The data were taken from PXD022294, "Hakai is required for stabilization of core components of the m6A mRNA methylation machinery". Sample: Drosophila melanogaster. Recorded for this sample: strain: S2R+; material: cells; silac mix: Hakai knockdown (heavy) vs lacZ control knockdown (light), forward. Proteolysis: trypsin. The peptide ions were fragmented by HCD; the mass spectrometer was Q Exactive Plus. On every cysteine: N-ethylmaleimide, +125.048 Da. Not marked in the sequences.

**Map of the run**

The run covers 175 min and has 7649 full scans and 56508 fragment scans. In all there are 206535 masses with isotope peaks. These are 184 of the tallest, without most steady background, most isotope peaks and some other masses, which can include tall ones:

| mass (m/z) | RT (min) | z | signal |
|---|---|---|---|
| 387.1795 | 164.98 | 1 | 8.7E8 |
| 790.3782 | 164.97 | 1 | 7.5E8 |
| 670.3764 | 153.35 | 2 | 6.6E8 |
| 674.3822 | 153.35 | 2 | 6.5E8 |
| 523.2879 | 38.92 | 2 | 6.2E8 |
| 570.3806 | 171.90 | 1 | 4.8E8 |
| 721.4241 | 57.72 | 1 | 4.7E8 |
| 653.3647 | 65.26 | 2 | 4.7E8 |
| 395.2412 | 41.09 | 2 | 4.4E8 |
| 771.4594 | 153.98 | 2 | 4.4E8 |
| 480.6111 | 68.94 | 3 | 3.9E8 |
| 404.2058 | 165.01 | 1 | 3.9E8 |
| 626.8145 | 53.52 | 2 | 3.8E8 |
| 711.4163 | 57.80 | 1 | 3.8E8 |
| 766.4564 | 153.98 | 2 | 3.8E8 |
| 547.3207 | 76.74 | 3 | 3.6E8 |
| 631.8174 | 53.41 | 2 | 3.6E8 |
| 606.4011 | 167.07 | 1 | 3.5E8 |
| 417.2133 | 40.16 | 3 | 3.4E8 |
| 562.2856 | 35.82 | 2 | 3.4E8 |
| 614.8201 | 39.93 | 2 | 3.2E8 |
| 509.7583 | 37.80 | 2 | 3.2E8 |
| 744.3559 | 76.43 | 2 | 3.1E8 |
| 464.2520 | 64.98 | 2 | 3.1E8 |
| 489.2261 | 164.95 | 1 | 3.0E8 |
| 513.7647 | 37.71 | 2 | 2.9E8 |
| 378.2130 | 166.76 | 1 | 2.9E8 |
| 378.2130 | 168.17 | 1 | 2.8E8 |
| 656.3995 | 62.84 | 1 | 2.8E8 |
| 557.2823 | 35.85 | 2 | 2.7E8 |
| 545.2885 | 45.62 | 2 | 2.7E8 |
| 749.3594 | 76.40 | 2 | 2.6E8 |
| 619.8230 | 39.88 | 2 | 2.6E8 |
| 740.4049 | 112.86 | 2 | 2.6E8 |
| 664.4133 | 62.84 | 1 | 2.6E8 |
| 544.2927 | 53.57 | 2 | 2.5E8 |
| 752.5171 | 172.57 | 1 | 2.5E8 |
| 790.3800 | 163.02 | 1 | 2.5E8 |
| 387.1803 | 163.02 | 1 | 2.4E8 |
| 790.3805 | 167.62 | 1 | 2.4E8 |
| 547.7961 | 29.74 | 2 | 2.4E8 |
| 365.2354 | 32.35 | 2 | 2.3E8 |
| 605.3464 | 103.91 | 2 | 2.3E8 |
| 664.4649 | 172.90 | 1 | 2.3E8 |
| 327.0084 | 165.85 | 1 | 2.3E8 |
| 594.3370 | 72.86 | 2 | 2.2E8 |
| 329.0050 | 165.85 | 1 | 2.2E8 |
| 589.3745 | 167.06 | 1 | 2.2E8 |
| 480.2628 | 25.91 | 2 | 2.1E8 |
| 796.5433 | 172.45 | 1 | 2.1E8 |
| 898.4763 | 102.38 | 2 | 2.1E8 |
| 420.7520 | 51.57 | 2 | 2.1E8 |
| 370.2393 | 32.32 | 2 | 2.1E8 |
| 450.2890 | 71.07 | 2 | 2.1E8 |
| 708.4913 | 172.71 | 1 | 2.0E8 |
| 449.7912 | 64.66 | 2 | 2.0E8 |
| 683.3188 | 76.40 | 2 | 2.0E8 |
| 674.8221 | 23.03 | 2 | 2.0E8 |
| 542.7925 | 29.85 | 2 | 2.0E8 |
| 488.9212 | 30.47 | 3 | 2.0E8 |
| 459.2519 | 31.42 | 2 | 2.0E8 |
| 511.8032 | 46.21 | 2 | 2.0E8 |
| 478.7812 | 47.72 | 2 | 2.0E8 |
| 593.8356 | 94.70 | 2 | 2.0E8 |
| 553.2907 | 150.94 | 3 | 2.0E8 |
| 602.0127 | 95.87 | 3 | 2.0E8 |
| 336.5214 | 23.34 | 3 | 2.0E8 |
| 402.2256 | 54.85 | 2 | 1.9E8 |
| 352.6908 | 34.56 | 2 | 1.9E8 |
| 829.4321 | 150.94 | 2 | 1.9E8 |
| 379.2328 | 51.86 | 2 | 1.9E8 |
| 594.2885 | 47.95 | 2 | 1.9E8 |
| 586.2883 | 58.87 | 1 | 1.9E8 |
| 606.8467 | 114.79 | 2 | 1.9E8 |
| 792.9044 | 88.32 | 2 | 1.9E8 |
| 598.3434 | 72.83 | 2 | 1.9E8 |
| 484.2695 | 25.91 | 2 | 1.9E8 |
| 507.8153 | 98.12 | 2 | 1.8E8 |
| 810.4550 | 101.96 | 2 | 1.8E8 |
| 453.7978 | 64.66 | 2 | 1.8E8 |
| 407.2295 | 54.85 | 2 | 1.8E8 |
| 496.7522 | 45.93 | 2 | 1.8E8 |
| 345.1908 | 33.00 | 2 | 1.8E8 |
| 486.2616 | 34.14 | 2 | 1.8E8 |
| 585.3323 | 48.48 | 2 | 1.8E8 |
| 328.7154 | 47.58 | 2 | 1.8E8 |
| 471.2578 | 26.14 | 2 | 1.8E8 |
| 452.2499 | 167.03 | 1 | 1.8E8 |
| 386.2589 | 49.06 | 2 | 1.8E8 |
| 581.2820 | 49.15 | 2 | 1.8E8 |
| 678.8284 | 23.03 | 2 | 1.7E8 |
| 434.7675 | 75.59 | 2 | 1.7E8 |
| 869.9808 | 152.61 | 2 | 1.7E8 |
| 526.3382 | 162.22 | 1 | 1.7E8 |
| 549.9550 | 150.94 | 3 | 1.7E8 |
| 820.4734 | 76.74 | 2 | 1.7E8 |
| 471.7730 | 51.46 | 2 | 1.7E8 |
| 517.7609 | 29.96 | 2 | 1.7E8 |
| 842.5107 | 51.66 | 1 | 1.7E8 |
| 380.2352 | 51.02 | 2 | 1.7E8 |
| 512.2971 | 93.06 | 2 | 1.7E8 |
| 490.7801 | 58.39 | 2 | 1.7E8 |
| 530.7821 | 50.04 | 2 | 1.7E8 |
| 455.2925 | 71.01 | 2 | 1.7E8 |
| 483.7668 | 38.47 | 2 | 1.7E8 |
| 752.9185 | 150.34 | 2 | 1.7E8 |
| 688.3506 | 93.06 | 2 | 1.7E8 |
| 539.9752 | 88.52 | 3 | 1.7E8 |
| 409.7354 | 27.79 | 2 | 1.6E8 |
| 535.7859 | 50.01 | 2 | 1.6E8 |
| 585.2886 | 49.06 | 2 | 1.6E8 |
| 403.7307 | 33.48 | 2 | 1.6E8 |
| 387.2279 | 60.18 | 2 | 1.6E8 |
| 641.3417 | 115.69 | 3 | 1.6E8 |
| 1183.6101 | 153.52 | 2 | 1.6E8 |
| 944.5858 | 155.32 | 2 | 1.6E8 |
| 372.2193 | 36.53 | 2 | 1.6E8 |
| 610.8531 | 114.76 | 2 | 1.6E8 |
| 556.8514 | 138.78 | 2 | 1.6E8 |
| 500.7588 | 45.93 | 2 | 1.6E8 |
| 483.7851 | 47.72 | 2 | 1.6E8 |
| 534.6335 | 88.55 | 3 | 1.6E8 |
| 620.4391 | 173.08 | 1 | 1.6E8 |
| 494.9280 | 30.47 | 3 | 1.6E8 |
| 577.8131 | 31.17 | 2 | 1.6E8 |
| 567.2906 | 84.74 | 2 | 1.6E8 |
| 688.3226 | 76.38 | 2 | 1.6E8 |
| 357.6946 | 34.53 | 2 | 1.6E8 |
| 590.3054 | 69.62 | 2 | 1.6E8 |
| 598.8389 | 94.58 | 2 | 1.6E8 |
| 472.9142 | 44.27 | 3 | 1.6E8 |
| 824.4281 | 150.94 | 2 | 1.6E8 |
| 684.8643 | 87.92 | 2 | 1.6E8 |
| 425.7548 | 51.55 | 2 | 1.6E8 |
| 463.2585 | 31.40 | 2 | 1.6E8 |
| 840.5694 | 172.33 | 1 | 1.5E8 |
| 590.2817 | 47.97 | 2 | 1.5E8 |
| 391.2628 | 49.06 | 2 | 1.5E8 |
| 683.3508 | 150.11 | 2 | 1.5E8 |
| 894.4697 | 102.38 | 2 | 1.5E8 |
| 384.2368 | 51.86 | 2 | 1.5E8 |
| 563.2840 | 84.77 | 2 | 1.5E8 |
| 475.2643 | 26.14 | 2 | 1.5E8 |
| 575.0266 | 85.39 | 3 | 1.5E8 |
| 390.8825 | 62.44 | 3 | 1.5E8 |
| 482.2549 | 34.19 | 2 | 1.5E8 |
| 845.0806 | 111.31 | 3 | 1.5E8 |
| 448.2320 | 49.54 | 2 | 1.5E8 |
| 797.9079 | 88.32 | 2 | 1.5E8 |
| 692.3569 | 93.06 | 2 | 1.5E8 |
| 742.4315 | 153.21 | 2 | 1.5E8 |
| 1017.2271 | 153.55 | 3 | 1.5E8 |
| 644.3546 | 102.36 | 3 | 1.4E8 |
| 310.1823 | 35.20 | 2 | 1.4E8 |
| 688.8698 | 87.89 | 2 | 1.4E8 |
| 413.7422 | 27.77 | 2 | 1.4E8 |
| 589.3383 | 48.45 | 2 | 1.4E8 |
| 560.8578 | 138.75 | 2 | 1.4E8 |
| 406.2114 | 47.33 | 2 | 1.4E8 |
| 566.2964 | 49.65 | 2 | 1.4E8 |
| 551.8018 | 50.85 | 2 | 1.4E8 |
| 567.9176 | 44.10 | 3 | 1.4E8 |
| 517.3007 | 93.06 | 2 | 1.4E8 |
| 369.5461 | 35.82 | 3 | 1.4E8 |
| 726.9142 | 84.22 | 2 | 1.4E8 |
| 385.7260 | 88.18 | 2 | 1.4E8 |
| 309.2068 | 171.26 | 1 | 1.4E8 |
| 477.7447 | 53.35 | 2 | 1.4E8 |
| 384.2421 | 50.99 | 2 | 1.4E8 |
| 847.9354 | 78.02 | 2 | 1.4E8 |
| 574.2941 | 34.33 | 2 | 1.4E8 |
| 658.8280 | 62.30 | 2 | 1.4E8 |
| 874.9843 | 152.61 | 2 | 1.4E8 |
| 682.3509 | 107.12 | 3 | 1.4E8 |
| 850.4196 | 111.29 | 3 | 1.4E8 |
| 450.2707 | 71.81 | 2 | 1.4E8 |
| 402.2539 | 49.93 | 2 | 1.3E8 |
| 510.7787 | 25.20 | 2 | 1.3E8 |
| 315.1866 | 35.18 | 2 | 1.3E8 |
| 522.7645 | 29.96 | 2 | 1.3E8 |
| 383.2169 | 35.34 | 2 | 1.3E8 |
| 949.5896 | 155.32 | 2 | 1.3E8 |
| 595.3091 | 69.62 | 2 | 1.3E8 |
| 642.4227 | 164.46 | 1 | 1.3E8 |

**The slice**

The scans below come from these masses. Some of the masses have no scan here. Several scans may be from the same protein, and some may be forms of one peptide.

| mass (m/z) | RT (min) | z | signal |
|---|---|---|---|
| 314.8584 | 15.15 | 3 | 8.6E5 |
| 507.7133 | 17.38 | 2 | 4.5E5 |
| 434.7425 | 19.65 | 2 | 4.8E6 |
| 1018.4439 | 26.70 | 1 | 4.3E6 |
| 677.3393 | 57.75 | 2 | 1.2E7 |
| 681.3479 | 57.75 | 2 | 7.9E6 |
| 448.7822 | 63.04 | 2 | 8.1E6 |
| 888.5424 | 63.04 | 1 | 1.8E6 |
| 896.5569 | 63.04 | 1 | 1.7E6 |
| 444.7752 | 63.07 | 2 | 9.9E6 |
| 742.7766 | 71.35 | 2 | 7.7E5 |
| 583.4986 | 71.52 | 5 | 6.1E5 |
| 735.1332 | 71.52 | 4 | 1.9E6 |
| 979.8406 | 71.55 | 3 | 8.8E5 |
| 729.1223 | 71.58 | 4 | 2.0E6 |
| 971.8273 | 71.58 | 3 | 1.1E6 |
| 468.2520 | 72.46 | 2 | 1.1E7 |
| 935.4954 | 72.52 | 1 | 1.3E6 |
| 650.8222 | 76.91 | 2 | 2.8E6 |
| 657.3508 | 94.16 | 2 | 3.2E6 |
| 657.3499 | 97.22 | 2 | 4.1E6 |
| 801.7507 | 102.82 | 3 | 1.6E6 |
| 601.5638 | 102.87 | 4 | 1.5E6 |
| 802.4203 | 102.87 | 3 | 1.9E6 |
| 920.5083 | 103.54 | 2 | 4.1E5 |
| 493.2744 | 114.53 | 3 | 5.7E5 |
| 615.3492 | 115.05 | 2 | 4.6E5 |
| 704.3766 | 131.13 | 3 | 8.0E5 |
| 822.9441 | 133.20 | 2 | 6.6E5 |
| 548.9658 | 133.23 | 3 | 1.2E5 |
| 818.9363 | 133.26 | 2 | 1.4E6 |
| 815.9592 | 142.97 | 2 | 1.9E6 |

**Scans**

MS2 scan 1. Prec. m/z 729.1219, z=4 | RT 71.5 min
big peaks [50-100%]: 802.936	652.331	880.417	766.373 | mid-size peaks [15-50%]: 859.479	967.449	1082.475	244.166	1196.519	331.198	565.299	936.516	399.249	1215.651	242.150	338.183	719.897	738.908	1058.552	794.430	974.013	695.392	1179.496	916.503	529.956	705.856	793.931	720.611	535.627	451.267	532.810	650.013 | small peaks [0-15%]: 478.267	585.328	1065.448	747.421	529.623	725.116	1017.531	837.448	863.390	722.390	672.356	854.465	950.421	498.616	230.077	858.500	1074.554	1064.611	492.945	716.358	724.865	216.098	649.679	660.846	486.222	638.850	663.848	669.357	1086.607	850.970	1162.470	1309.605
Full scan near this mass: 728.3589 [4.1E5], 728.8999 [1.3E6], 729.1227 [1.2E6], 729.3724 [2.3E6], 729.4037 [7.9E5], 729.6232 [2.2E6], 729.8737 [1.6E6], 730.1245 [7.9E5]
Fragment annotation: 244.166 [y(2) +PK], 331.198 [y(3) +S], 478.267 [y(4) +F], 565.299 [y(5) +S], 652.331 [y(6) +S], 766.373 [y(7) +N], 880.417 [y(8) +N], 967.449 [y(9) +S], 1082.475 [y(10) +D], 1196.519 [y(11) +N], 1309.605 [y(12) +L], 338.183 [b(3) +LSH], 451.267 [b(4) +I], 837.448 [b(7) +KEE], 936.516 [b(8) +V], 1064.611 [b(9) +K], 532.810 [b(9)++], 638.850 [b(11)++ +PD], 695.392 [b(12)++ +I], 738.908 [b(13)++ +S], 492.945 [b(13)+++], 802.936 [b(14)++ +Q], 535.627 [b(14)+++], 859.479 [b(15)++ +L], 916.503 [b(16)++ +N], 974.013 [b(17)++ +D], 649.679 [b(17)+++], 1017.531 [b(18)++ +S], 1074.554 [b(19)++ +N], 863.390 [y(8)-NH3], 950.421 [y(9)-NH3], 1065.448 [y(10)-NH3], 1179.496 [y(11)-NH3], 793.931 [b(14)-H2O++], 794.430 [b(14)-NH3++], 850.970 [b(15)-NH3++], 724.865 [precursor-NH3++++], 216.098 [int(SQ)], 230.077 [int(ND)], 242.150 [int(QL)], 650.013 [b(17)+++ M+1], 725.116 [precursor-NH3++++ M+1]
ID: LSHIKEEVKPDISQLNDSNNSSFSPK [firm]
Protein: Protein ultraspiracle (usp, P20153)

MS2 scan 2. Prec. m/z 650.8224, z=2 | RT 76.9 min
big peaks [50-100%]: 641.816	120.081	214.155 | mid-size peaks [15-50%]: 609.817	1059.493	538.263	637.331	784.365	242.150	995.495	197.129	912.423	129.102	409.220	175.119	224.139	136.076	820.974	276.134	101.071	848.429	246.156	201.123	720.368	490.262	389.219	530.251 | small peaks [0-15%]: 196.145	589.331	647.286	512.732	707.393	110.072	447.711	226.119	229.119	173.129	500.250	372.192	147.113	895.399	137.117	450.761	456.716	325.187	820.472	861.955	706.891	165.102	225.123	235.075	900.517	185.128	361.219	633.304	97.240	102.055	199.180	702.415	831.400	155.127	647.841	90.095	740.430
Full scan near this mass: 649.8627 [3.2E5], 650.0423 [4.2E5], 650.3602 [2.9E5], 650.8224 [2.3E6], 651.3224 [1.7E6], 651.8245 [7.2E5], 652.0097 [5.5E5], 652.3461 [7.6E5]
Fragment annotation: 175.119 [y(1) +R], 246.156 [y(2) +A], 409.220 [y(3) +Y], 538.263 [y(4) +E], 637.331 [y(5) +V], 784.365 [y(6) +M(ox)], 912.423 [y(7) +Q], 456.716 [y(7)++], 1059.493 [y(8) +F], 530.251 [y(8)++], 242.150 [b(2) +QL], 389.219 [b(3) +F], 720.368 [y(6)-CH4SO], 848.429 [y(7)-CH4SO], 895.399 [y(7)-NH3], 447.711 [y(7)-H2O++], 995.495 [y(8)-CH4SO], 224.139 [b(2)-H2O], 225.123 [b(2)-NH3], 372.192 [b(3)-NH3], 500.250 [b(4)-NH3], 647.286 [b(5)-NH3], 101.071 [a(1)], 214.155 [a(2)], 361.219 [a(3)], 641.816 [precursor-H2O++], 201.123 [int(VE-CO)], 229.119 [int(VE)], 276.134 [int(FQ)], 102.055 [imm. E], 120.081 [imm. F], 136.076 [imm. Y]
ID: QLFQM(ox)VEYAR [firm]
Protein: Protein ultraspiracle (usp, P20153)

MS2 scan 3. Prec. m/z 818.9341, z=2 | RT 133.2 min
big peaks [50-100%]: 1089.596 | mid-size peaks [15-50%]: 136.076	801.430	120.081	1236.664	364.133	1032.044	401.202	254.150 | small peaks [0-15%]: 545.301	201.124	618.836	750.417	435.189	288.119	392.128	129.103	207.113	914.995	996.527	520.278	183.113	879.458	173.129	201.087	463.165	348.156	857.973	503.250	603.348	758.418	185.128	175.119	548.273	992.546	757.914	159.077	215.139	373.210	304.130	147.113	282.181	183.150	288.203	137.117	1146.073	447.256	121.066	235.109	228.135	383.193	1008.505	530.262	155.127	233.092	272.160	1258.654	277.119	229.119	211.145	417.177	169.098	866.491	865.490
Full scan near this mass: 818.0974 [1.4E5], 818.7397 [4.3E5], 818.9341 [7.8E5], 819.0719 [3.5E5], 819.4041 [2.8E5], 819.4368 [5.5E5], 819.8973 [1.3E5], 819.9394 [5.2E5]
Fragment annotation: 147.113 [y(1) +K], 447.256 [y(4) +NSV], 603.348 [y(6) +GV], 750.417 [y(7) +F], 879.458 [y(8) +E], 992.546 [y(9) +L], 1089.596 [y(10) +P], 545.301 [y(10)++], 1236.664 [y(11) +F], 618.836 [y(11)++], 201.124 [b(2) +LS], 272.160 [b(3) +A], 401.202 [b(4) +E], 548.273 [b(5) +F], 129.103 [y(1)-H2O], 183.113 [b(2)-H2O], 254.150 [b(3)-H2O], 383.193 [b(4)-H2O], 530.262 [b(5)-H2O], 173.129 [a(2)], 373.210 [a(4)], 520.278 [a(5)], 159.077 [int(SA)], 183.150 [int(PL-CO)], 201.087 [int(AE)], 211.145 [int(PL)], 277.119 [int(EF)], 288.119 [int(SAE)], 348.156 [int(AEF)], 435.189 [int(SAEF)], 120.081 [imm. F]
ID: LSAEFPLEFGVNSVK [firm]
Protein: ADP-ribosylarginine hydrolase CG2909 (CG2909, Q9W2W5)

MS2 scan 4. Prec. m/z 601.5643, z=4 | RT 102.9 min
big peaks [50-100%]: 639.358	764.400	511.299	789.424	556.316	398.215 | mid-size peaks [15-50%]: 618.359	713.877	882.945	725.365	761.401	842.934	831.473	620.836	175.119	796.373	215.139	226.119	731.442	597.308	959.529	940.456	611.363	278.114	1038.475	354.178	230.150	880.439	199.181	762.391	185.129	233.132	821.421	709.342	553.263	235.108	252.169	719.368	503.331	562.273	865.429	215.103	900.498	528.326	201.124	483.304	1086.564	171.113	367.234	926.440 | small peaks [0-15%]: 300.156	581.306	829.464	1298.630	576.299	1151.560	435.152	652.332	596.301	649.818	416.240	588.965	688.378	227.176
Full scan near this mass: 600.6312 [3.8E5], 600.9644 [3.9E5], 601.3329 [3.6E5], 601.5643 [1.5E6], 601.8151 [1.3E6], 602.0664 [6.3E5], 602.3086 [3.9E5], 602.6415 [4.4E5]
Fragment annotation: 175.119 [y(1) +R], 562.273 [y(4) +SYH], 709.342 [y(5) +F], 796.373 [y(6) +S], 1038.475 [y(8) +NQ], 1151.560 [y(9) +L], 1298.630 [y(10) +F], 649.818 [y(10)++], 882.945 [y(14)++], 588.965 [y(14)+++], 398.215 [b(4)], 511.299 [b(5) +L], 639.358 [b(6) +Q], 483.304 [a(5)], 611.363 [a(6)], 597.308 [precursor-NH3++++], 354.178 [int(QPQ)]
ID: RSPGLQPQQLFLNQSFSYHR [firm]
Protein: Protein ultraspiracle (usp, P20153)

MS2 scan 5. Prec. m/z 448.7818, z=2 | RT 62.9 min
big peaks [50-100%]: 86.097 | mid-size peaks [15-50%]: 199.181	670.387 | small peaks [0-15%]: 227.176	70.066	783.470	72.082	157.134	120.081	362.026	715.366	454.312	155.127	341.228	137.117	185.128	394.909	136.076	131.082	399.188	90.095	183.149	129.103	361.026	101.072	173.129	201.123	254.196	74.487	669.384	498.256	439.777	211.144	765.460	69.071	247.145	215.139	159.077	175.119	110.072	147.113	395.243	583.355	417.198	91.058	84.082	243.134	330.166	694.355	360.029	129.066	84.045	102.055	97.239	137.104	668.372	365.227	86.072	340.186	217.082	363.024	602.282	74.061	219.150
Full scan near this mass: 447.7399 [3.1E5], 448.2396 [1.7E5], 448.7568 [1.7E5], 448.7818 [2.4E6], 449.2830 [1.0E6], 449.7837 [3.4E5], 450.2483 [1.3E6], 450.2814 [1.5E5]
Fragment annotation: 155.127 [y(1) +K(+8)], 254.196 [y(2) +V], 341.228 [y(3) +S], 454.312 [y(4) +L], 583.355 [y(5) +E], 670.387 [y(6) +S], 783.470 [y(7) +L], 227.176 [b(2) +IL], 137.117 [y(1)-H2O], 765.460 [y(7)-H2O], 199.181 [a(2)], 439.777 [precursor-H2O++], 173.129 [int(LS-CO)], 201.123 [int(LS)], 215.139 [int(EL-CO)], 217.082 [int(SE)], 243.134 [int(EL)], 330.166 [int(LSE)], 417.198 [int(SELS)], 72.082 [imm. V], 84.045 [imm. E-H2O], 86.097 [imm. L/I], 102.055 [imm. E]
ID: ILSELSVK(+8) [firm]
Protein: Protein ultraspiracle (usp, P20153)

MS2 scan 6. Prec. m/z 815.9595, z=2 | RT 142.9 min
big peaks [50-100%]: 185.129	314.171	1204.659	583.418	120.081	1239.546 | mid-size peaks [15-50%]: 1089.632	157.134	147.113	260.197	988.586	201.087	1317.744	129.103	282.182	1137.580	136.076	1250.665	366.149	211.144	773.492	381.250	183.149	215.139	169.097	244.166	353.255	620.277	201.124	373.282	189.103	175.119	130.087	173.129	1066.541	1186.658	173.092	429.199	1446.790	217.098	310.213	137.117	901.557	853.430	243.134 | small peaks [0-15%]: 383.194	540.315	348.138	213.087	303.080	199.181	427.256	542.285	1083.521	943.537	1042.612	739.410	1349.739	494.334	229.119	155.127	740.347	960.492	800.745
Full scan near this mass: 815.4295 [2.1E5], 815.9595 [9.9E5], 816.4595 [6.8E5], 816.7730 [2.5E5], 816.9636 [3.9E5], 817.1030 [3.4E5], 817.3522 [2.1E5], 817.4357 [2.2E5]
Fragment annotation: 147.113 [y(1) +K], 260.197 [y(2) +I], 740.347 [y(6)], 853.430 [y(7) +L], 1066.541 [y(9) +NV], 1137.580 [y(10) +A], 1250.665 [y(11) +L], 1349.739 [y(12) +V], 169.097 [b(2) +AP], 282.182 [b(3) +L], 381.250 [b(4) +V], 494.334 [b(5) +L], 129.103 [y(1)-H2O], 130.087 [y(1)-NH3], 353.255 [a(4)], 310.213 [int(PLV)], 136.076 [imm. Y]
ID: APLVLANVLSYDDIK [firm]
Protein: ADP-ribosylarginine hydrolase CG2909 (CG2909, Q9W2W5)

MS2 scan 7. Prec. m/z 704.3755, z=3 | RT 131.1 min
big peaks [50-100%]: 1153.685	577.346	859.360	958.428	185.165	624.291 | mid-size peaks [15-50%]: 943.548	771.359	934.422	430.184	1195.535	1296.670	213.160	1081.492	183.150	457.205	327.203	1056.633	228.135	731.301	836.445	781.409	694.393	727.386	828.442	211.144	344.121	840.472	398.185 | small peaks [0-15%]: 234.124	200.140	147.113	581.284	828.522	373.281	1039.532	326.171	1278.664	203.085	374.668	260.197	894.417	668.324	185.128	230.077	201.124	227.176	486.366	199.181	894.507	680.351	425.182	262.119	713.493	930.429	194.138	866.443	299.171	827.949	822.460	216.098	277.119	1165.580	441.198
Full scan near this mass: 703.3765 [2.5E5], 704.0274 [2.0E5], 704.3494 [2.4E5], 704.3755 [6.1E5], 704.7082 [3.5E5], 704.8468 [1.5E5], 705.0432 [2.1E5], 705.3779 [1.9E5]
Fragment annotation: 147.113 [y(1) +K], 260.197 [y(2) +L], 373.281 [y(3) +L], 486.366 [y(4) +I], 713.493 [y(6) +QV], 828.522 [y(7) +D], 943.548 [y(8) +D], 1056.633 [y(9) +L], 1153.685 [y(10) +P], 577.346 [y(10)++], 731.301 [b(6)], 859.360 [b(7) +Q], 430.184 [b(7)++], 958.428 [b(8) +V], 930.429 [a(8)], 299.171 [int(AQV)], 326.171 [int(PLD)], 441.198 [int(PLDD)], 581.284 [int(PHFAQ)], 668.324 [int(PLDDQV)], 680.351 [int(PHFAQV)]
ID: MM(ox)PHFAQVPLDDQVILLK [fair]; or M(ox)MPHFAQVPLDDQVILLK [speculative]
Protein: Protein ultraspiracle (usp, P20153)

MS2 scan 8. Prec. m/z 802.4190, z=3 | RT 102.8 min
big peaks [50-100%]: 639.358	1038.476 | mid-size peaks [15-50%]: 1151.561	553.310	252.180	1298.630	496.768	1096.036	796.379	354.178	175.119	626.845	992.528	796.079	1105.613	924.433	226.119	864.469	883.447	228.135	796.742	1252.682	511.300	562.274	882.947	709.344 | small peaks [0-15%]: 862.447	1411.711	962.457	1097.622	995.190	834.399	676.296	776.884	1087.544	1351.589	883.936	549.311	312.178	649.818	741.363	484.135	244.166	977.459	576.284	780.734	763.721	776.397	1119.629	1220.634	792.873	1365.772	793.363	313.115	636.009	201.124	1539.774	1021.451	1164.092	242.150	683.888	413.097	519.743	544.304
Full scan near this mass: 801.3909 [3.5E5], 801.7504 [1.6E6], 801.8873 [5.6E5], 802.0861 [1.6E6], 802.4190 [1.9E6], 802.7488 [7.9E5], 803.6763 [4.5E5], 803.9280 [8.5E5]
Fragment annotation: 175.119 [y(1) +R], 312.178 [y(2) +H], 562.274 [y(4) +SY], 709.344 [y(5) +F], 796.379 [y(6) +S], 924.433 [y(7) +Q], 1038.476 [y(8) +N], 519.743 [y(8)++], 1151.561 [y(9) +L], 576.284 [y(9)++], 1298.630 [y(10) +F], 649.818 [y(10)++], 1411.711 [y(11) +L], 1539.774 [y(12) +Q], 882.947 [y(14)++ +PQ], 511.300 [b(5)], 639.358 [b(6) +Q], 864.469 [b(8) +PQ], 992.528 [b(9) +Q], 496.768 [b(9)++], 1105.613 [b(10) +L], 553.310 [b(10)++], 1252.682 [b(11) +F], 626.845 [b(11)++], 1365.772 [b(12) +L], 1021.451 [y(8)-NH3], 544.304 [b(10)-H2O++], 796.079 [precursor-NH3+++], 226.119 [int(QP)], 228.135 [int(LN)], 242.150 [int(LQ)], 354.178 [int(QPQ)], 883.447 [y(14)++ M+1]
ID: RSPGLQPQQLFLNQSFSYHR selected as M+2 [firm]
Protein: Protein ultraspiracle (usp, P20153)

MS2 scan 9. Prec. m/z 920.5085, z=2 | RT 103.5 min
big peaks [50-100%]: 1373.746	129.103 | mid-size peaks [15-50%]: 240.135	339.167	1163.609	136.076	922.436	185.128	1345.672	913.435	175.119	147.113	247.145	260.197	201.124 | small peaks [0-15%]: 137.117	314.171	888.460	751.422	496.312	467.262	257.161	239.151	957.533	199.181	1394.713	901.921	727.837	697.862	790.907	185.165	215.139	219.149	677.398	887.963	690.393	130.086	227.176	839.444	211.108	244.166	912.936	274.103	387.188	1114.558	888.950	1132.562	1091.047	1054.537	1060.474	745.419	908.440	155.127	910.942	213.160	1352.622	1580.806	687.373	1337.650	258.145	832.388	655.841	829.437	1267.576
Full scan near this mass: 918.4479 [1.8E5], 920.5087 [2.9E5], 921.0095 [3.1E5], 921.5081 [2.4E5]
Fragment annotation: 147.113 [y(1) +K], 260.197 [y(2) +I], 1163.609 [y(11)], 1373.746 [y(13) +PI], 687.373 [y(13)++], 751.422 [y(14)++ +K], 211.108 [b(2) +(pyro)-QV], 339.167 [b(3) +Q], 467.262 [b(4) +K], 677.398 [b(6) +PI], 655.841 [b(12)++], 1580.806 [b(15) +GNV], 790.907 [b(15)++], 129.103 [y(1)-H2O], 130.086 [y(1)-NH3], 136.076 [imm. Y]
ID: (pyro)-QVQKPIGGYENLGNVIK [good]
Protein: ADP-ribosylarginine hydrolase CG2909 (CG2909, Q9W2W5)

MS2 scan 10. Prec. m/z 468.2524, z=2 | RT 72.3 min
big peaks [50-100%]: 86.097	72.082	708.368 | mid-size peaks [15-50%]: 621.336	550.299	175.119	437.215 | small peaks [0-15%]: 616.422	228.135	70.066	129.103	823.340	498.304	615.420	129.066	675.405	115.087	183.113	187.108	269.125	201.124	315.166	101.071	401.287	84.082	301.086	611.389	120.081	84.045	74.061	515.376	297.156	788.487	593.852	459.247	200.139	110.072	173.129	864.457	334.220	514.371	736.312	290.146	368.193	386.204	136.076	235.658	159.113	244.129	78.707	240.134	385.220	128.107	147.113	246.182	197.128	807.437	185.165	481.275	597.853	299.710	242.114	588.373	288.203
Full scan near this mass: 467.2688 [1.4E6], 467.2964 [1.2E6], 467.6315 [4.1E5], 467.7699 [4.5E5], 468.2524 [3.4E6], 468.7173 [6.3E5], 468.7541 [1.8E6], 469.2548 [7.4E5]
Fragment annotation: 175.119 [y(1) +R], 290.146 [y(2) +D], 437.215 [y(3) +F], 550.299 [y(4) +I], 621.336 [y(5) +A], 708.368 [y(6) +S], 807.437 [y(7) +V], 864.457 [y(8) +G], 129.066 [b(2) +AG], 228.135 [b(3) +V], 315.166 [b(4) +S], 386.204 [b(5) +A], 297.156 [b(4)-H2O], 368.193 [b(5)-H2O], 481.275 [b(6)-H2O], 101.071 [a(2)], 200.139 [a(3)], 459.247 [precursor-H2O++], 159.113 [int(VS-CO)], 187.108 [int(VS)], 244.129 [int(GVS)], 72.082 [imm. V], 86.097 [imm. L/I], 120.081 [imm. F]
ID: AGVSAIFDR [firm]
Protein: Protein ultraspiracle (usp, P20153)
Likely also present: KQQILLSTQLVK (3+), giving 147.113 [y(1)], 246.182 [y(2)], 385.220 [b(3)], 498.304 [b(4)], 588.373 [y(5)], 611.389 [b(5)], 675.405 [y(6)], 788.487 [y(7)]

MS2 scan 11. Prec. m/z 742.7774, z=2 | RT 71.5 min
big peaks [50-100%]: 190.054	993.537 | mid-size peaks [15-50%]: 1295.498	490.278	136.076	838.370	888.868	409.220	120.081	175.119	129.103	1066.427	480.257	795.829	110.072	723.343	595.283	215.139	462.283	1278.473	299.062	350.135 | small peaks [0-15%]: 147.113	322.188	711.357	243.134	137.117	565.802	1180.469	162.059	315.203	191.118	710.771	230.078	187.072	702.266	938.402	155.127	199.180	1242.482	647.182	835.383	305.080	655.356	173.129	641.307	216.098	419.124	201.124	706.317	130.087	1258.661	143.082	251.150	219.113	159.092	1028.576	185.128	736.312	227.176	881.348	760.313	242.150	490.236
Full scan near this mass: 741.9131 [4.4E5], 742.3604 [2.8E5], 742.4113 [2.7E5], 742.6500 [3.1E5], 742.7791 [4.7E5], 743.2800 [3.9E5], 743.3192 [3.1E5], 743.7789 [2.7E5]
Fragment annotation: 175.119 [y(1) +R], 322.188 [y(2) +F], 409.220 [y(3) +S], 480.257 [y(4) +A], 595.283 [y(5) +D], 723.343 [y(6) +Q], 838.370 [y(7) +D], 1066.427 [y(8) +C], 1180.469 [y(9) +N], 1295.498 [y(10) +D], 190.054 [b(1) +(ac)-M(ox)], 305.080 [b(2) +D], 419.124 [b(3) +N], 647.182 [b(4) +C], 706.317 [y(6)-NH3], 1278.473 [y(10)-NH3], 162.059 [a(1)], 187.072 [int(DA)], 230.078 [int(DN)], 120.081 [imm. F]
ID: (ac)-M(ox)DNCDQDASFR [firm]
Protein: Protein ultraspiracle (usp, P20153)

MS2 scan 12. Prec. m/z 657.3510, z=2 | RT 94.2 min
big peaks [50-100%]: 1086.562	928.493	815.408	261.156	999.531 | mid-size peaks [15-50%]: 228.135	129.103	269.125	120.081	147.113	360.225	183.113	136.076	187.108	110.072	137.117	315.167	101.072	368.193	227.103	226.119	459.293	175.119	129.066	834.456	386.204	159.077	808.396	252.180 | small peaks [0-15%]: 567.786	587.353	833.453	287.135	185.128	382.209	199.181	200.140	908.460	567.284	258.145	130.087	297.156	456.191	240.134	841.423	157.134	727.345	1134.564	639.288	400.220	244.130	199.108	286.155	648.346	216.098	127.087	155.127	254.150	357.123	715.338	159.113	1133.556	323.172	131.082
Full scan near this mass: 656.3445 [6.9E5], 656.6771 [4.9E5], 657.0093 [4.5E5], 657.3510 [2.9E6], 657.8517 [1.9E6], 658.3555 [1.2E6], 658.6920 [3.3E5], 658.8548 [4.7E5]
Fragment annotation: 147.113 [y(1) +K], 261.156 [y(2) +N], 360.225 [y(3) +V], 459.293 [y(4) +V], 587.353 [y(5) +Q], 815.408 [y(6) +C], 928.493 [y(7) +L], 999.531 [y(8) +A], 1086.562 [y(9) +S], 129.066 [b(2) +GA], 228.135 [b(3) +V], 315.167 [b(4) +S], 386.204 [b(5) +A], 727.345 [b(7) +LC], 129.103 [y(1)-H2O], 130.087 [y(1)-NH3], 244.130 [y(2)-NH3], 297.156 [b(4)-H2O], 368.193 [b(5)-H2O], 101.072 [a(2)], 200.140 [a(3)], 648.346 [precursor-H2O++], 131.082 [int(SA-CO)], 157.134 [int(AL-CO)], 159.077 [int(SA)], 159.113 [int(VS-CO)], 185.128 [int(AL)], 187.108 [int(VS)], 240.134 [int(AVS-H2O)], 258.145 [int(AVS)], 357.123 [int(CQ)], 456.191 [int(CQV)]
ID: GAVSALCQVVNK [firm]
Protein: Protein ultraspiracle (usp, P20153)

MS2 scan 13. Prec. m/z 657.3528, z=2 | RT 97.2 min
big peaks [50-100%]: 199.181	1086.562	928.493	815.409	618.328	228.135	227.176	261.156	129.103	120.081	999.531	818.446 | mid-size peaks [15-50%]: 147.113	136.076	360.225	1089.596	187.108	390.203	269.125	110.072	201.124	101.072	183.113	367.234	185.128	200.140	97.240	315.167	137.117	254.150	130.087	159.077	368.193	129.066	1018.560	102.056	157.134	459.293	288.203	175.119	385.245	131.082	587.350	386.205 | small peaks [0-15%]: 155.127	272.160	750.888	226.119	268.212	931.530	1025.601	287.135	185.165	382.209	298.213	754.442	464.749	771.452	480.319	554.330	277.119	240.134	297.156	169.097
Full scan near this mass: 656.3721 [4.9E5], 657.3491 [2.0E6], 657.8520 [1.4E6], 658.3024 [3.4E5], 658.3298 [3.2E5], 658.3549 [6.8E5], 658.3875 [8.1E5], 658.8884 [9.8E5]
The same precursor as scan 12, but 3 min later. The peaks in common include scan 12's y(2), y(3), y(4), y(5), y(6), y(7), y(8) and y(9).
Fragment annotation: 147.113 [y(1) +K], 261.156 [y(2) +N], 360.225 [y(3) +V], 459.293 [y(4) +V], 587.350 [y(5) +Q], 815.409 [y(6) +C], 928.493 [y(7) +L], 464.749 [y(7)++], 999.531 [y(8) +A], 1086.562 [y(9) +S], 129.066 [b(2) +GA], 228.135 [b(3) +V], 315.167 [b(4) +S], 386.205 [b(5) +A], 129.103 [y(1)-H2O], 130.087 [y(1)-NH3], 297.156 [b(4)-H2O], 368.193 [b(5)-H2O], 101.072 [a(2)], 200.140 [a(3)], 254.150 [int(SAL-H2O)], 272.160 [int(SAL)]
ID: GAVSALCQVVNK [firm]
Protein: Protein ultraspiracle (usp, P20153)

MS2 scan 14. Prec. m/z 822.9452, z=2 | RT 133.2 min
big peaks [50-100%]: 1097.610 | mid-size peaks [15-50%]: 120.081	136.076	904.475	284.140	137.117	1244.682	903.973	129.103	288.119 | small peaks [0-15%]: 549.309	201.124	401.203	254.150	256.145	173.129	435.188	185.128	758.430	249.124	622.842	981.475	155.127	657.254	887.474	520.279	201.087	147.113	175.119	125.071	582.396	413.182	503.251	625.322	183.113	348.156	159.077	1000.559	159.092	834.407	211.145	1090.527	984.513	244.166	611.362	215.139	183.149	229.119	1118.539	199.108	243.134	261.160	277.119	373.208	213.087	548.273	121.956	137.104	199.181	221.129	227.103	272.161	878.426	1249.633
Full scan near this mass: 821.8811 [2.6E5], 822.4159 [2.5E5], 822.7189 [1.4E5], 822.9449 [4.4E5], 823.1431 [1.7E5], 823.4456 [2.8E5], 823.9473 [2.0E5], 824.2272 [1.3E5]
Relative to scan 3, this peptide measures about 8.02 Da heavier. Recurring here: that scan's b(2), b(3), b(4) and b(5). Shifted by that mass: that scan's y(6) to 611.362, y(7) to 758.430, y(8) to 887.474, y(9) to 1000.559, y(10) to 1097.610.
Fragment annotation: 155.127 [y(1) +K(+8)], 611.362 [y(6)], 758.430 [y(7) +F], 887.474 [y(8) +E], 1000.559 [y(9) +L], 1097.610 [y(10) +P], 549.309 [y(10)++], 1244.682 [y(11) +F], 622.842 [y(11)++], 201.124 [b(2) +LS], 272.161 [b(3) +A], 401.203 [b(4) +E], 548.273 [b(5) +F], 137.117 [y(1)-H2O], 183.113 [b(2)-H2O], 254.150 [b(3)-H2O], 173.129 [a(2)], 244.166 [a(3)], 373.208 [a(4)], 520.279 [a(5)], 159.077 [int(SA)], 183.149 [int(PL-CO)], 201.087 [int(AE)], 211.145 [int(PL)], 215.139 [int(LE-CO)], 243.134 [int(LE)], 249.124 [int(EF-CO)], 277.119 [int(EF)], 288.119 [int(SAE)], 348.156 [int(AEF)], 435.188 [int(SAEF)], 120.081 [imm. F]
ID: LSAEFPLEFGVNSVK(+8) [firm]
Protein: ADP-ribosylarginine hydrolase CG2909 (CG2909, Q9W2W5)

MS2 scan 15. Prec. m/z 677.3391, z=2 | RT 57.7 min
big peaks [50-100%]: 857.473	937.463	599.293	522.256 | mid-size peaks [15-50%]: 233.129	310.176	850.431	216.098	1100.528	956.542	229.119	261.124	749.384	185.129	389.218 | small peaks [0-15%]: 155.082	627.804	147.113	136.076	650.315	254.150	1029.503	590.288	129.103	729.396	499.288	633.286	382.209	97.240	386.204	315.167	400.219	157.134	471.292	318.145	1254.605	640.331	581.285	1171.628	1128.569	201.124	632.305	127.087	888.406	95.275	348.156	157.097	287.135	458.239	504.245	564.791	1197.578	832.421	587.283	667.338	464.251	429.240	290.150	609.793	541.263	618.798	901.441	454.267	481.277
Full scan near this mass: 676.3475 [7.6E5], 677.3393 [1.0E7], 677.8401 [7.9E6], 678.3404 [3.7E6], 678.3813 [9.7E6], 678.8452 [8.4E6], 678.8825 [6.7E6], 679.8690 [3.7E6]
Fragment annotation: 147.113 [y(1) +K], 310.176 [y(2) +Y], 522.256 [y(4) +PD], 650.315 [y(5) +Q], 749.384 [y(6) +V], 850.431 [y(7) +T], 937.463 [y(8) +S], 1100.528 [y(9) +Y], 1197.578 [y(10) +P], 599.293 [y(10)++], 1254.605 [y(11) +G], 627.804 [y(11)++], 157.097 [b(2) +VG], 254.150 [b(3) +P], 504.245 [b(5) +YS], 832.421 [b(8) +TVQ], 632.305 [y(5)-H2O], 633.286 [y(5)-NH3], 590.288 [y(10)-H2O++], 618.798 [y(11)-H2O++], 587.283 [b(6)-H2O], 129.103 [a(2)], 127.087 [int(GP-CO)], 155.082 [int(GP)], 201.124 [int(TV)], 233.129 [int(PY-CO)], 261.124 [int(PY)], 318.145 [int(GPY)], 348.156 [int(PYS)], 136.076 [imm. Y]
ID: VGPYSTVQPDYK [firm]
Protein: Protein ultraspiracle (usp, P20153)

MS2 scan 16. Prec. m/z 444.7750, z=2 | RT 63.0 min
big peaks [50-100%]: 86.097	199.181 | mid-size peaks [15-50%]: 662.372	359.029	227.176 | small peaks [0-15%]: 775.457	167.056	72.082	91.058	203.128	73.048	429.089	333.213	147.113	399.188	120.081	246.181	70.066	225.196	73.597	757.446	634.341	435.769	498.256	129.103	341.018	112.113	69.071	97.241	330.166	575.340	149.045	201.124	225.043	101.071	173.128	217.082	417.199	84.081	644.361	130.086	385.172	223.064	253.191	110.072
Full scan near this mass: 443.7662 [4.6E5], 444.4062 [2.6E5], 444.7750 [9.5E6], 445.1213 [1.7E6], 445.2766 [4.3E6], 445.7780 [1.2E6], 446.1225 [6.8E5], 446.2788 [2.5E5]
Compared with scan 5, the neutral mass is about 8.01 Da lighter. Shared peaks include that scan's b(2). Shifted by that mass: scan 5's y(1) to 147.113, y(2) to 246.181, y(3) to 333.213, y(5) to 575.340, y(6) to 662.372.
Fragment annotation: 147.113 [y(1) +K], 246.181 [y(2) +V], 333.213 [y(3) +S], 575.340 [y(5) +EL], 662.372 [y(6) +S], 775.457 [y(7) +L], 227.176 [b(2) +IL], 129.103 [y(1)-H2O], 130.086 [y(1)-NH3], 644.361 [y(6)-H2O], 757.446 [y(7)-H2O], 199.181 [a(2)], 435.769 [precursor-H2O++], 173.128 [int(LS-CO)], 201.124 [int(LS)], 217.082 [int(SE)], 330.166 [int(LSE)], 417.199 [int(SELS)], 72.082 [imm. V], 84.081 [imm. K-NH3], 86.097 [imm. L/I]
ID: ILSELSVK [firm]
Protein: Protein ultraspiracle (usp, P20153)

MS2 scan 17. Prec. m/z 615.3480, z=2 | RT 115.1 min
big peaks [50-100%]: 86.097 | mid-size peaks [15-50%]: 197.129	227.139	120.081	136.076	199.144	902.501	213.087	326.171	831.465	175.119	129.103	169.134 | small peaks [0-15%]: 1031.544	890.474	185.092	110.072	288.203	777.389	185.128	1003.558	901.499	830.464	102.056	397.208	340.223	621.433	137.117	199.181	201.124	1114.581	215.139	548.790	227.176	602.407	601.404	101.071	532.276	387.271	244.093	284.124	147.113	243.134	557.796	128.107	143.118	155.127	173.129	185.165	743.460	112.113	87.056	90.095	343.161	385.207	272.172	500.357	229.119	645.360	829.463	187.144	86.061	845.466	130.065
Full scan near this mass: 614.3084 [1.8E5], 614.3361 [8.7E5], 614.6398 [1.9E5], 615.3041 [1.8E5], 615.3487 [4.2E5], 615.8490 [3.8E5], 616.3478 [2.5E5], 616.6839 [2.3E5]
Fragment annotation: 175.119 [y(1) +R], 288.203 [y(2) +I], 777.389 [y(6)], 890.474 [y(7) +L], 1003.558 [y(8) +I], 227.139 [b(2) +(ac)-AI], 340.223 [b(3) +I], 86.061 [a(1)], 199.144 [a(2)], 326.171 [int(PDI)], 86.097 [imm. L/I], 87.056 [imm. N], 136.076 [imm. Y]
ID: (ac)-AIILYNPDIR [fair]
Protein: Protein ultraspiracle (usp, P20153), if the peptide is right

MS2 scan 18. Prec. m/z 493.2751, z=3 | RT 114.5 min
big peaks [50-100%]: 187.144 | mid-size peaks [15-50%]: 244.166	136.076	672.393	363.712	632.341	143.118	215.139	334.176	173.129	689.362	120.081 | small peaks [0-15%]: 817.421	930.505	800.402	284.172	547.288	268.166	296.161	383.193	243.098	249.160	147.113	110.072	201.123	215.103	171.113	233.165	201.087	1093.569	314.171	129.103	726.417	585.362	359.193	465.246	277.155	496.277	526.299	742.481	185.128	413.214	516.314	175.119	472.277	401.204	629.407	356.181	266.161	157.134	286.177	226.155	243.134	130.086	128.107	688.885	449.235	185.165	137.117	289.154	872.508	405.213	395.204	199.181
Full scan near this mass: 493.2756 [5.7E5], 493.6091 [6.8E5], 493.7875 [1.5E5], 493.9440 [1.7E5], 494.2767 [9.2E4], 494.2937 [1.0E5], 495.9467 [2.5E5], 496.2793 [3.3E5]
Fragment annotation: 147.113 [y(1) +K], 284.172 [y(2) +H], 413.214 [y(3) +E], 526.299 [y(4) +L], 689.362 [y(5) +Y], 817.421 [y(6) +Q], 930.505 [y(7) +L], 1093.569 [y(8) +Y], 547.288 [y(8)++], 632.341 [y(10)++ +GL], 688.885 [y(11)++ +L], 215.139 [b(2) +TL], 129.103 [y(1)-H2O], 130.086 [y(1)-NH3], 266.161 [y(2)-H2O], 395.204 [y(3)-H2O], 800.402 [y(6)-NH3], 187.144 [a(2)], 244.166 [a(3)], 143.118 [int(LG-CO)], 171.113 [int(LG)], 243.134 [int(LE)], 249.160 [int(LY-CO)], 277.155 [int(LY)], 334.176 [int(GLY)], 405.213 [int(YLQ)], 110.072 [imm. H], 136.076 [imm. Y]
ID: TLGLYLQYLEHK [firm]
Protein: ADP-ribosylarginine hydrolase CG2909 (CG2909, Q9W2W5)

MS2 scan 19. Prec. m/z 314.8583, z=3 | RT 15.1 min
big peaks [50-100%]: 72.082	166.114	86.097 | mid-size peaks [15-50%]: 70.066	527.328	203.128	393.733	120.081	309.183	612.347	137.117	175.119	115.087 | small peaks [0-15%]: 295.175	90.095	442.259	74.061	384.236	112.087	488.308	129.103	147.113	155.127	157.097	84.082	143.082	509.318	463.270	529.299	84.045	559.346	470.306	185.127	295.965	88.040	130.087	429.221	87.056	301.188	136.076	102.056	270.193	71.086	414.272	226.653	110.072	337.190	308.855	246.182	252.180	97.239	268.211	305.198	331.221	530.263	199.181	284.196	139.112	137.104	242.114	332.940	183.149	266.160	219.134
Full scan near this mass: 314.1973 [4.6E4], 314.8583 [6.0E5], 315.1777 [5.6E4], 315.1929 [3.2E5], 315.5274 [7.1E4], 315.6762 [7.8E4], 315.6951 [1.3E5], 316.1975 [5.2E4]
Fragment annotation: 175.119 [y(1) +R], 331.221 [y(2) +R], 166.114 [y(2)++], 337.190 [y(5)++ +NLD], 393.733 [y(6)++ +L], 270.193 [b(2) +RL], 384.236 [b(3) +N], 612.347 [b(5) +LD], 429.221 [y(3)-NH3], 252.180 [b(2)-H2O], 308.855 [precursor-H2O+++], 309.183 [precursor-NH3+++], 86.097 [imm. L/I], 87.056 [imm. N], 88.040 [imm. D], 112.087 [imm. R-NH3]
ID: RLNLDRR [good]
Protein: Protein ultraspiracle (usp, P20153)

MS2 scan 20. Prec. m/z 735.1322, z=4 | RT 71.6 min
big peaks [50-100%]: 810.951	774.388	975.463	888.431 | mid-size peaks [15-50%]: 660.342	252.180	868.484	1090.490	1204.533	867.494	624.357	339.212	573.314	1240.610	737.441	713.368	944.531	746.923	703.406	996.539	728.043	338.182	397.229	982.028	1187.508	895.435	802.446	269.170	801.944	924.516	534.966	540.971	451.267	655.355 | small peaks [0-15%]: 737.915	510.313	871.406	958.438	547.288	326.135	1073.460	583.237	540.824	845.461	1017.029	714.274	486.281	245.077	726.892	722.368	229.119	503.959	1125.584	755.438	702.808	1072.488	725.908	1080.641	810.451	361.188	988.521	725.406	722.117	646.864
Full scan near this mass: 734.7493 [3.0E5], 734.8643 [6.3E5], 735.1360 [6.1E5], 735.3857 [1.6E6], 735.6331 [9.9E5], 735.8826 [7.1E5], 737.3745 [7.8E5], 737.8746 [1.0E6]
Fragment annotation: 252.180 [y(2) +PK(+8)], 339.212 [y(3) +S], 486.281 [y(4) +F], 573.314 [y(5) +S], 660.342 [y(6) +S], 774.388 [y(7) +N], 888.431 [y(8) +N], 975.463 [y(9) +S], 1090.490 [y(10) +D], 1204.533 [y(11) +N], 338.182 [b(3) +LSH], 451.267 [b(4) +I], 845.461 [b(7) +K(+8)EE], 944.531 [b(8) +V], 1080.641 [b(9) +K(+8)], 540.824 [b(9)++], 646.864 [b(11)++ +PD], 703.406 [b(12)++ +I], 746.923 [b(13)++ +S], 810.951 [b(14)++ +Q], 540.971 [b(14)+++], 867.494 [b(15)++ +L], 924.516 [b(16)++ +N], 982.028 [b(17)++ +D], 871.406 [y(8)-NH3], 958.438 [y(9)-NH3], 1072.488 [y(10)-H2O], 1073.460 [y(10)-NH3], 1187.508 [y(11)-NH3], 737.915 [b(13)-H2O++], 801.944 [b(14)-H2O++], 1017.029 [b(18)-NH3++], 229.119 [int(EV)], 802.446 [b(14)-H2O++ M+1]
ID: LSHIK(+8)EEVK(+8)PDISQLNDSNNSSFSPK(+8) [firm]
Protein: Protein ultraspiracle (usp, P20153)

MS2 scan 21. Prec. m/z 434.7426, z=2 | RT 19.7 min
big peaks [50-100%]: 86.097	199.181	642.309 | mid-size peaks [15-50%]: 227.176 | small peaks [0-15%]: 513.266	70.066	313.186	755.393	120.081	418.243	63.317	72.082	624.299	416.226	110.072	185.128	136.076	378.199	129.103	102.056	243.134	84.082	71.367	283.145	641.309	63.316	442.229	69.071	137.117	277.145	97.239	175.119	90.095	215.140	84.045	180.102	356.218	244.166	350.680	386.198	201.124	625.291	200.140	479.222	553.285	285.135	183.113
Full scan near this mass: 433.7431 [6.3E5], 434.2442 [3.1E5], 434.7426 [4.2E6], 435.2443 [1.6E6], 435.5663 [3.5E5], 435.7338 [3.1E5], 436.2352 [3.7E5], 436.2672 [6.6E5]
Fragment annotation: 185.128 [y(1) +R(+10)], 313.186 [y(2) +Q], 442.229 [y(3) +E], 513.266 [y(4) +A], 642.309 [y(5) +E], 755.393 [y(6) +I], 378.199 [y(6)++], 227.176 [b(2) +II], 356.218 [b(3) +E], 624.299 [y(5)-H2O], 199.181 [a(2)], 215.140 [int(IE-CO)], 243.134 [int(IE)], 84.045 [imm. E-H2O], 86.097 [imm. L/I], 102.056 [imm. E]
ID: IIEAEQR(+10) [firm]
Protein: Protein ultraspiracle (usp, P20153)

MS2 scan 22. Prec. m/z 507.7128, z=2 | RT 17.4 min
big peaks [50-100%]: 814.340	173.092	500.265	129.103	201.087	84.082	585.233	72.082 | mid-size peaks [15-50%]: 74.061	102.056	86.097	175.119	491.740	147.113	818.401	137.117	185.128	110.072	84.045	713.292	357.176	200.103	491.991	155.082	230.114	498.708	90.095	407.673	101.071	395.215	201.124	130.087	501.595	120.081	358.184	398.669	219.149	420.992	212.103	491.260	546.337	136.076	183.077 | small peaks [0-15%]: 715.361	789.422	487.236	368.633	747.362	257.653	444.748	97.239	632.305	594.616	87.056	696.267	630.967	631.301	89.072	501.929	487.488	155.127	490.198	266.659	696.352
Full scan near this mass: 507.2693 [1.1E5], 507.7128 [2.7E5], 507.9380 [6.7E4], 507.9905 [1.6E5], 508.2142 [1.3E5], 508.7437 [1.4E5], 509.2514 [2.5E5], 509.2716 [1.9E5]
Fragment annotation: 185.128 [y(1) +R(+10)], 357.176 [y(3) +GD], 585.233 [y(4) +C], 713.292 [y(5) +Q], 814.340 [y(6) +T], 407.673 [y(6)++], 201.087 [b(2) +AE], 696.267 [y(5)-NH3], 398.669 [y(6)-H2O++], 183.077 [b(2)-H2O], 173.092 [a(2)], 498.708 [precursor-H2O++], 74.061 [imm. T], 84.045 [imm. E-H2O], 101.071 [imm. Q], 102.056 [imm. E]
ID: AETQCGDR(+10) [firm]
Protein: Protein ultraspiracle (usp, P20153)

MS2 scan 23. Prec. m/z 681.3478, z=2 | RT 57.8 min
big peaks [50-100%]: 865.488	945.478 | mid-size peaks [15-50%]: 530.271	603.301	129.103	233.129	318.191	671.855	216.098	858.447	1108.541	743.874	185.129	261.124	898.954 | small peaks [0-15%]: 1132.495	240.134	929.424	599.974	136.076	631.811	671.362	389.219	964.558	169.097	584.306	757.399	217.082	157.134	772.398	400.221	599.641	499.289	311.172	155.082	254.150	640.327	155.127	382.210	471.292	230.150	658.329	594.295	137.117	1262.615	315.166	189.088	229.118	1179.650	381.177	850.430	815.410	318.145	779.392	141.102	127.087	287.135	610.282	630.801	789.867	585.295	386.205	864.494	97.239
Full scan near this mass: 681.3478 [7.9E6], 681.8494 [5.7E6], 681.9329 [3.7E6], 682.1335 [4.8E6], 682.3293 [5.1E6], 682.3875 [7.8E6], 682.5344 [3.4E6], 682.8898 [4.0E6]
Against scan 15, this peptide measures about 8.02 Da heavier. The peaks in common include scan 15's b(3). Moved by the same mass: scan 15's y(1) to 155.127, y(2) to 318.191, y(4) to 530.271, y(5) to 658.329, y(6) to 757.399.
Fragment annotation: 155.127 [y(1) +K(+8)], 318.191 [y(2) +Y], 530.271 [y(4) +PD], 658.329 [y(5) +Q], 757.399 [y(6) +V], 858.447 [y(7) +T], 945.478 [y(8) +S], 1108.541 [y(9) +Y], 603.301 [y(10)++ +P], 1262.615 [y(11) +G], 631.811 [y(11)++], 254.150 [b(3) +VGP], 137.117 [y(1)-H2O], 594.295 [y(10)-H2O++], 129.103 [a(2)], 318.145 [int(GPY)], 136.076 [imm. Y]
ID: VGPYSTVQPDYK(+8) [firm]
Protein: Protein ultraspiracle (usp, P20153)

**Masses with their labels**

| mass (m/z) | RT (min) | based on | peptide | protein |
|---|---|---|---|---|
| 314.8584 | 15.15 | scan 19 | RLNLDRR | usp |
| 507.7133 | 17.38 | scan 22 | AETQCGDR(+10) | usp |
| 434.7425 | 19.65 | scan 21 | IIEAEQR(+10) | usp |
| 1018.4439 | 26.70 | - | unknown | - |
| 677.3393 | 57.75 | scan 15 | VGPYSTVQPDYK | usp |
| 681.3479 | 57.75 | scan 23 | VGPYSTVQPDYK(+8) | usp |
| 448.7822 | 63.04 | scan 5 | ILSELSVK(+8) | usp |
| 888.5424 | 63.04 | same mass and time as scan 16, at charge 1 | ILSELSVK | usp |
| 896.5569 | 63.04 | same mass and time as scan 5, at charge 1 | ILSELSVK(+8) | usp |
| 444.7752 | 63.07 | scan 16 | ILSELSVK | usp |
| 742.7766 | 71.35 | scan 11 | (ac)-M(ox)DNCDQDASFR | usp |
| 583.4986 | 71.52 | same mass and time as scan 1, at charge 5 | LSHIKEEVKPDISQLNDSNNSSFSPK | usp |
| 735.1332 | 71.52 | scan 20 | LSHIK(+8)EEVK(+8)PDISQLNDSNNSSFSPK(+8) | usp |
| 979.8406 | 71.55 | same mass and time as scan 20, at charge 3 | LSHIK(+8)EEVK(+8)PDISQLNDSNNSSFSPK(+8) | usp |
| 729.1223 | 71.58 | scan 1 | LSHIKEEVKPDISQLNDSNNSSFSPK | usp |
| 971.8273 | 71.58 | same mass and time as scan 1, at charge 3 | LSHIKEEVKPDISQLNDSNNSSFSPK | usp |
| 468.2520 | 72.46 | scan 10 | AGVSAIFDR | usp |
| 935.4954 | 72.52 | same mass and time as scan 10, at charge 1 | AGVSAIFDR | usp |
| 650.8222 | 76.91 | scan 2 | QLFQM(ox)VEYAR | usp |
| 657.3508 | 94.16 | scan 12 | GAVSALCQVVNK | usp |
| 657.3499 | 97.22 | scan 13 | GAVSALCQVVNK | usp |
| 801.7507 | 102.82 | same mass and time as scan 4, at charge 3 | RSPGLQPQQLFLNQSFSYHR | usp |
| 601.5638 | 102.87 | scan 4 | RSPGLQPQQLFLNQSFSYHR | usp |
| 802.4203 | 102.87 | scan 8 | RSPGLQPQQLFLNQSFSYHR selected as M+2 | usp |
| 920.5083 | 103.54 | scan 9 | (pyro)-QVQKPIGGYENLGNVIK | CG2909 |
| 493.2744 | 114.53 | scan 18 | TLGLYLQYLEHK | CG2909 |
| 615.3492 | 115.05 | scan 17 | (ac)-AIILYNPDIR (uncertain) | usp, if the peptide is right |
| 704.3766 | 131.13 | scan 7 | MM(ox)PHFAQVPLDDQVILLK (site uncertain) | usp |
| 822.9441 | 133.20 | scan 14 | LSAEFPLEFGVNSVK(+8) | CG2909 |
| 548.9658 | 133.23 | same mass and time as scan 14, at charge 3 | LSAEFPLEFGVNSVK(+8) | CG2909 |
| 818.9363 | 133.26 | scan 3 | LSAEFPLEFGVNSVK | CG2909 |
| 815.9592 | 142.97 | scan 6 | APLVLANVLSYDDIK | CG2909 |

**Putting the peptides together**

- Scans 1, 2, 4, 5, 7, 8, 10, 11, 12, 13, 15, 16, 19, 20, 21, 22 and 23: 12 peptides of Protein ultraspiracle (usp, P20153). These scans cover residues 1-37, 243-257, 264-315, 355-374, 380-396 and 399-405 of its 508 residues. Scan 17 may belong here too.
- Scans 3, 6, 9, 14 and 18: 4 peptides of ADP-ribosylarginine hydrolase CG2909 (CG2909, Q9W2W5). These scans cover residues 35-66, 93-104 and 165-179 of its 505 residues.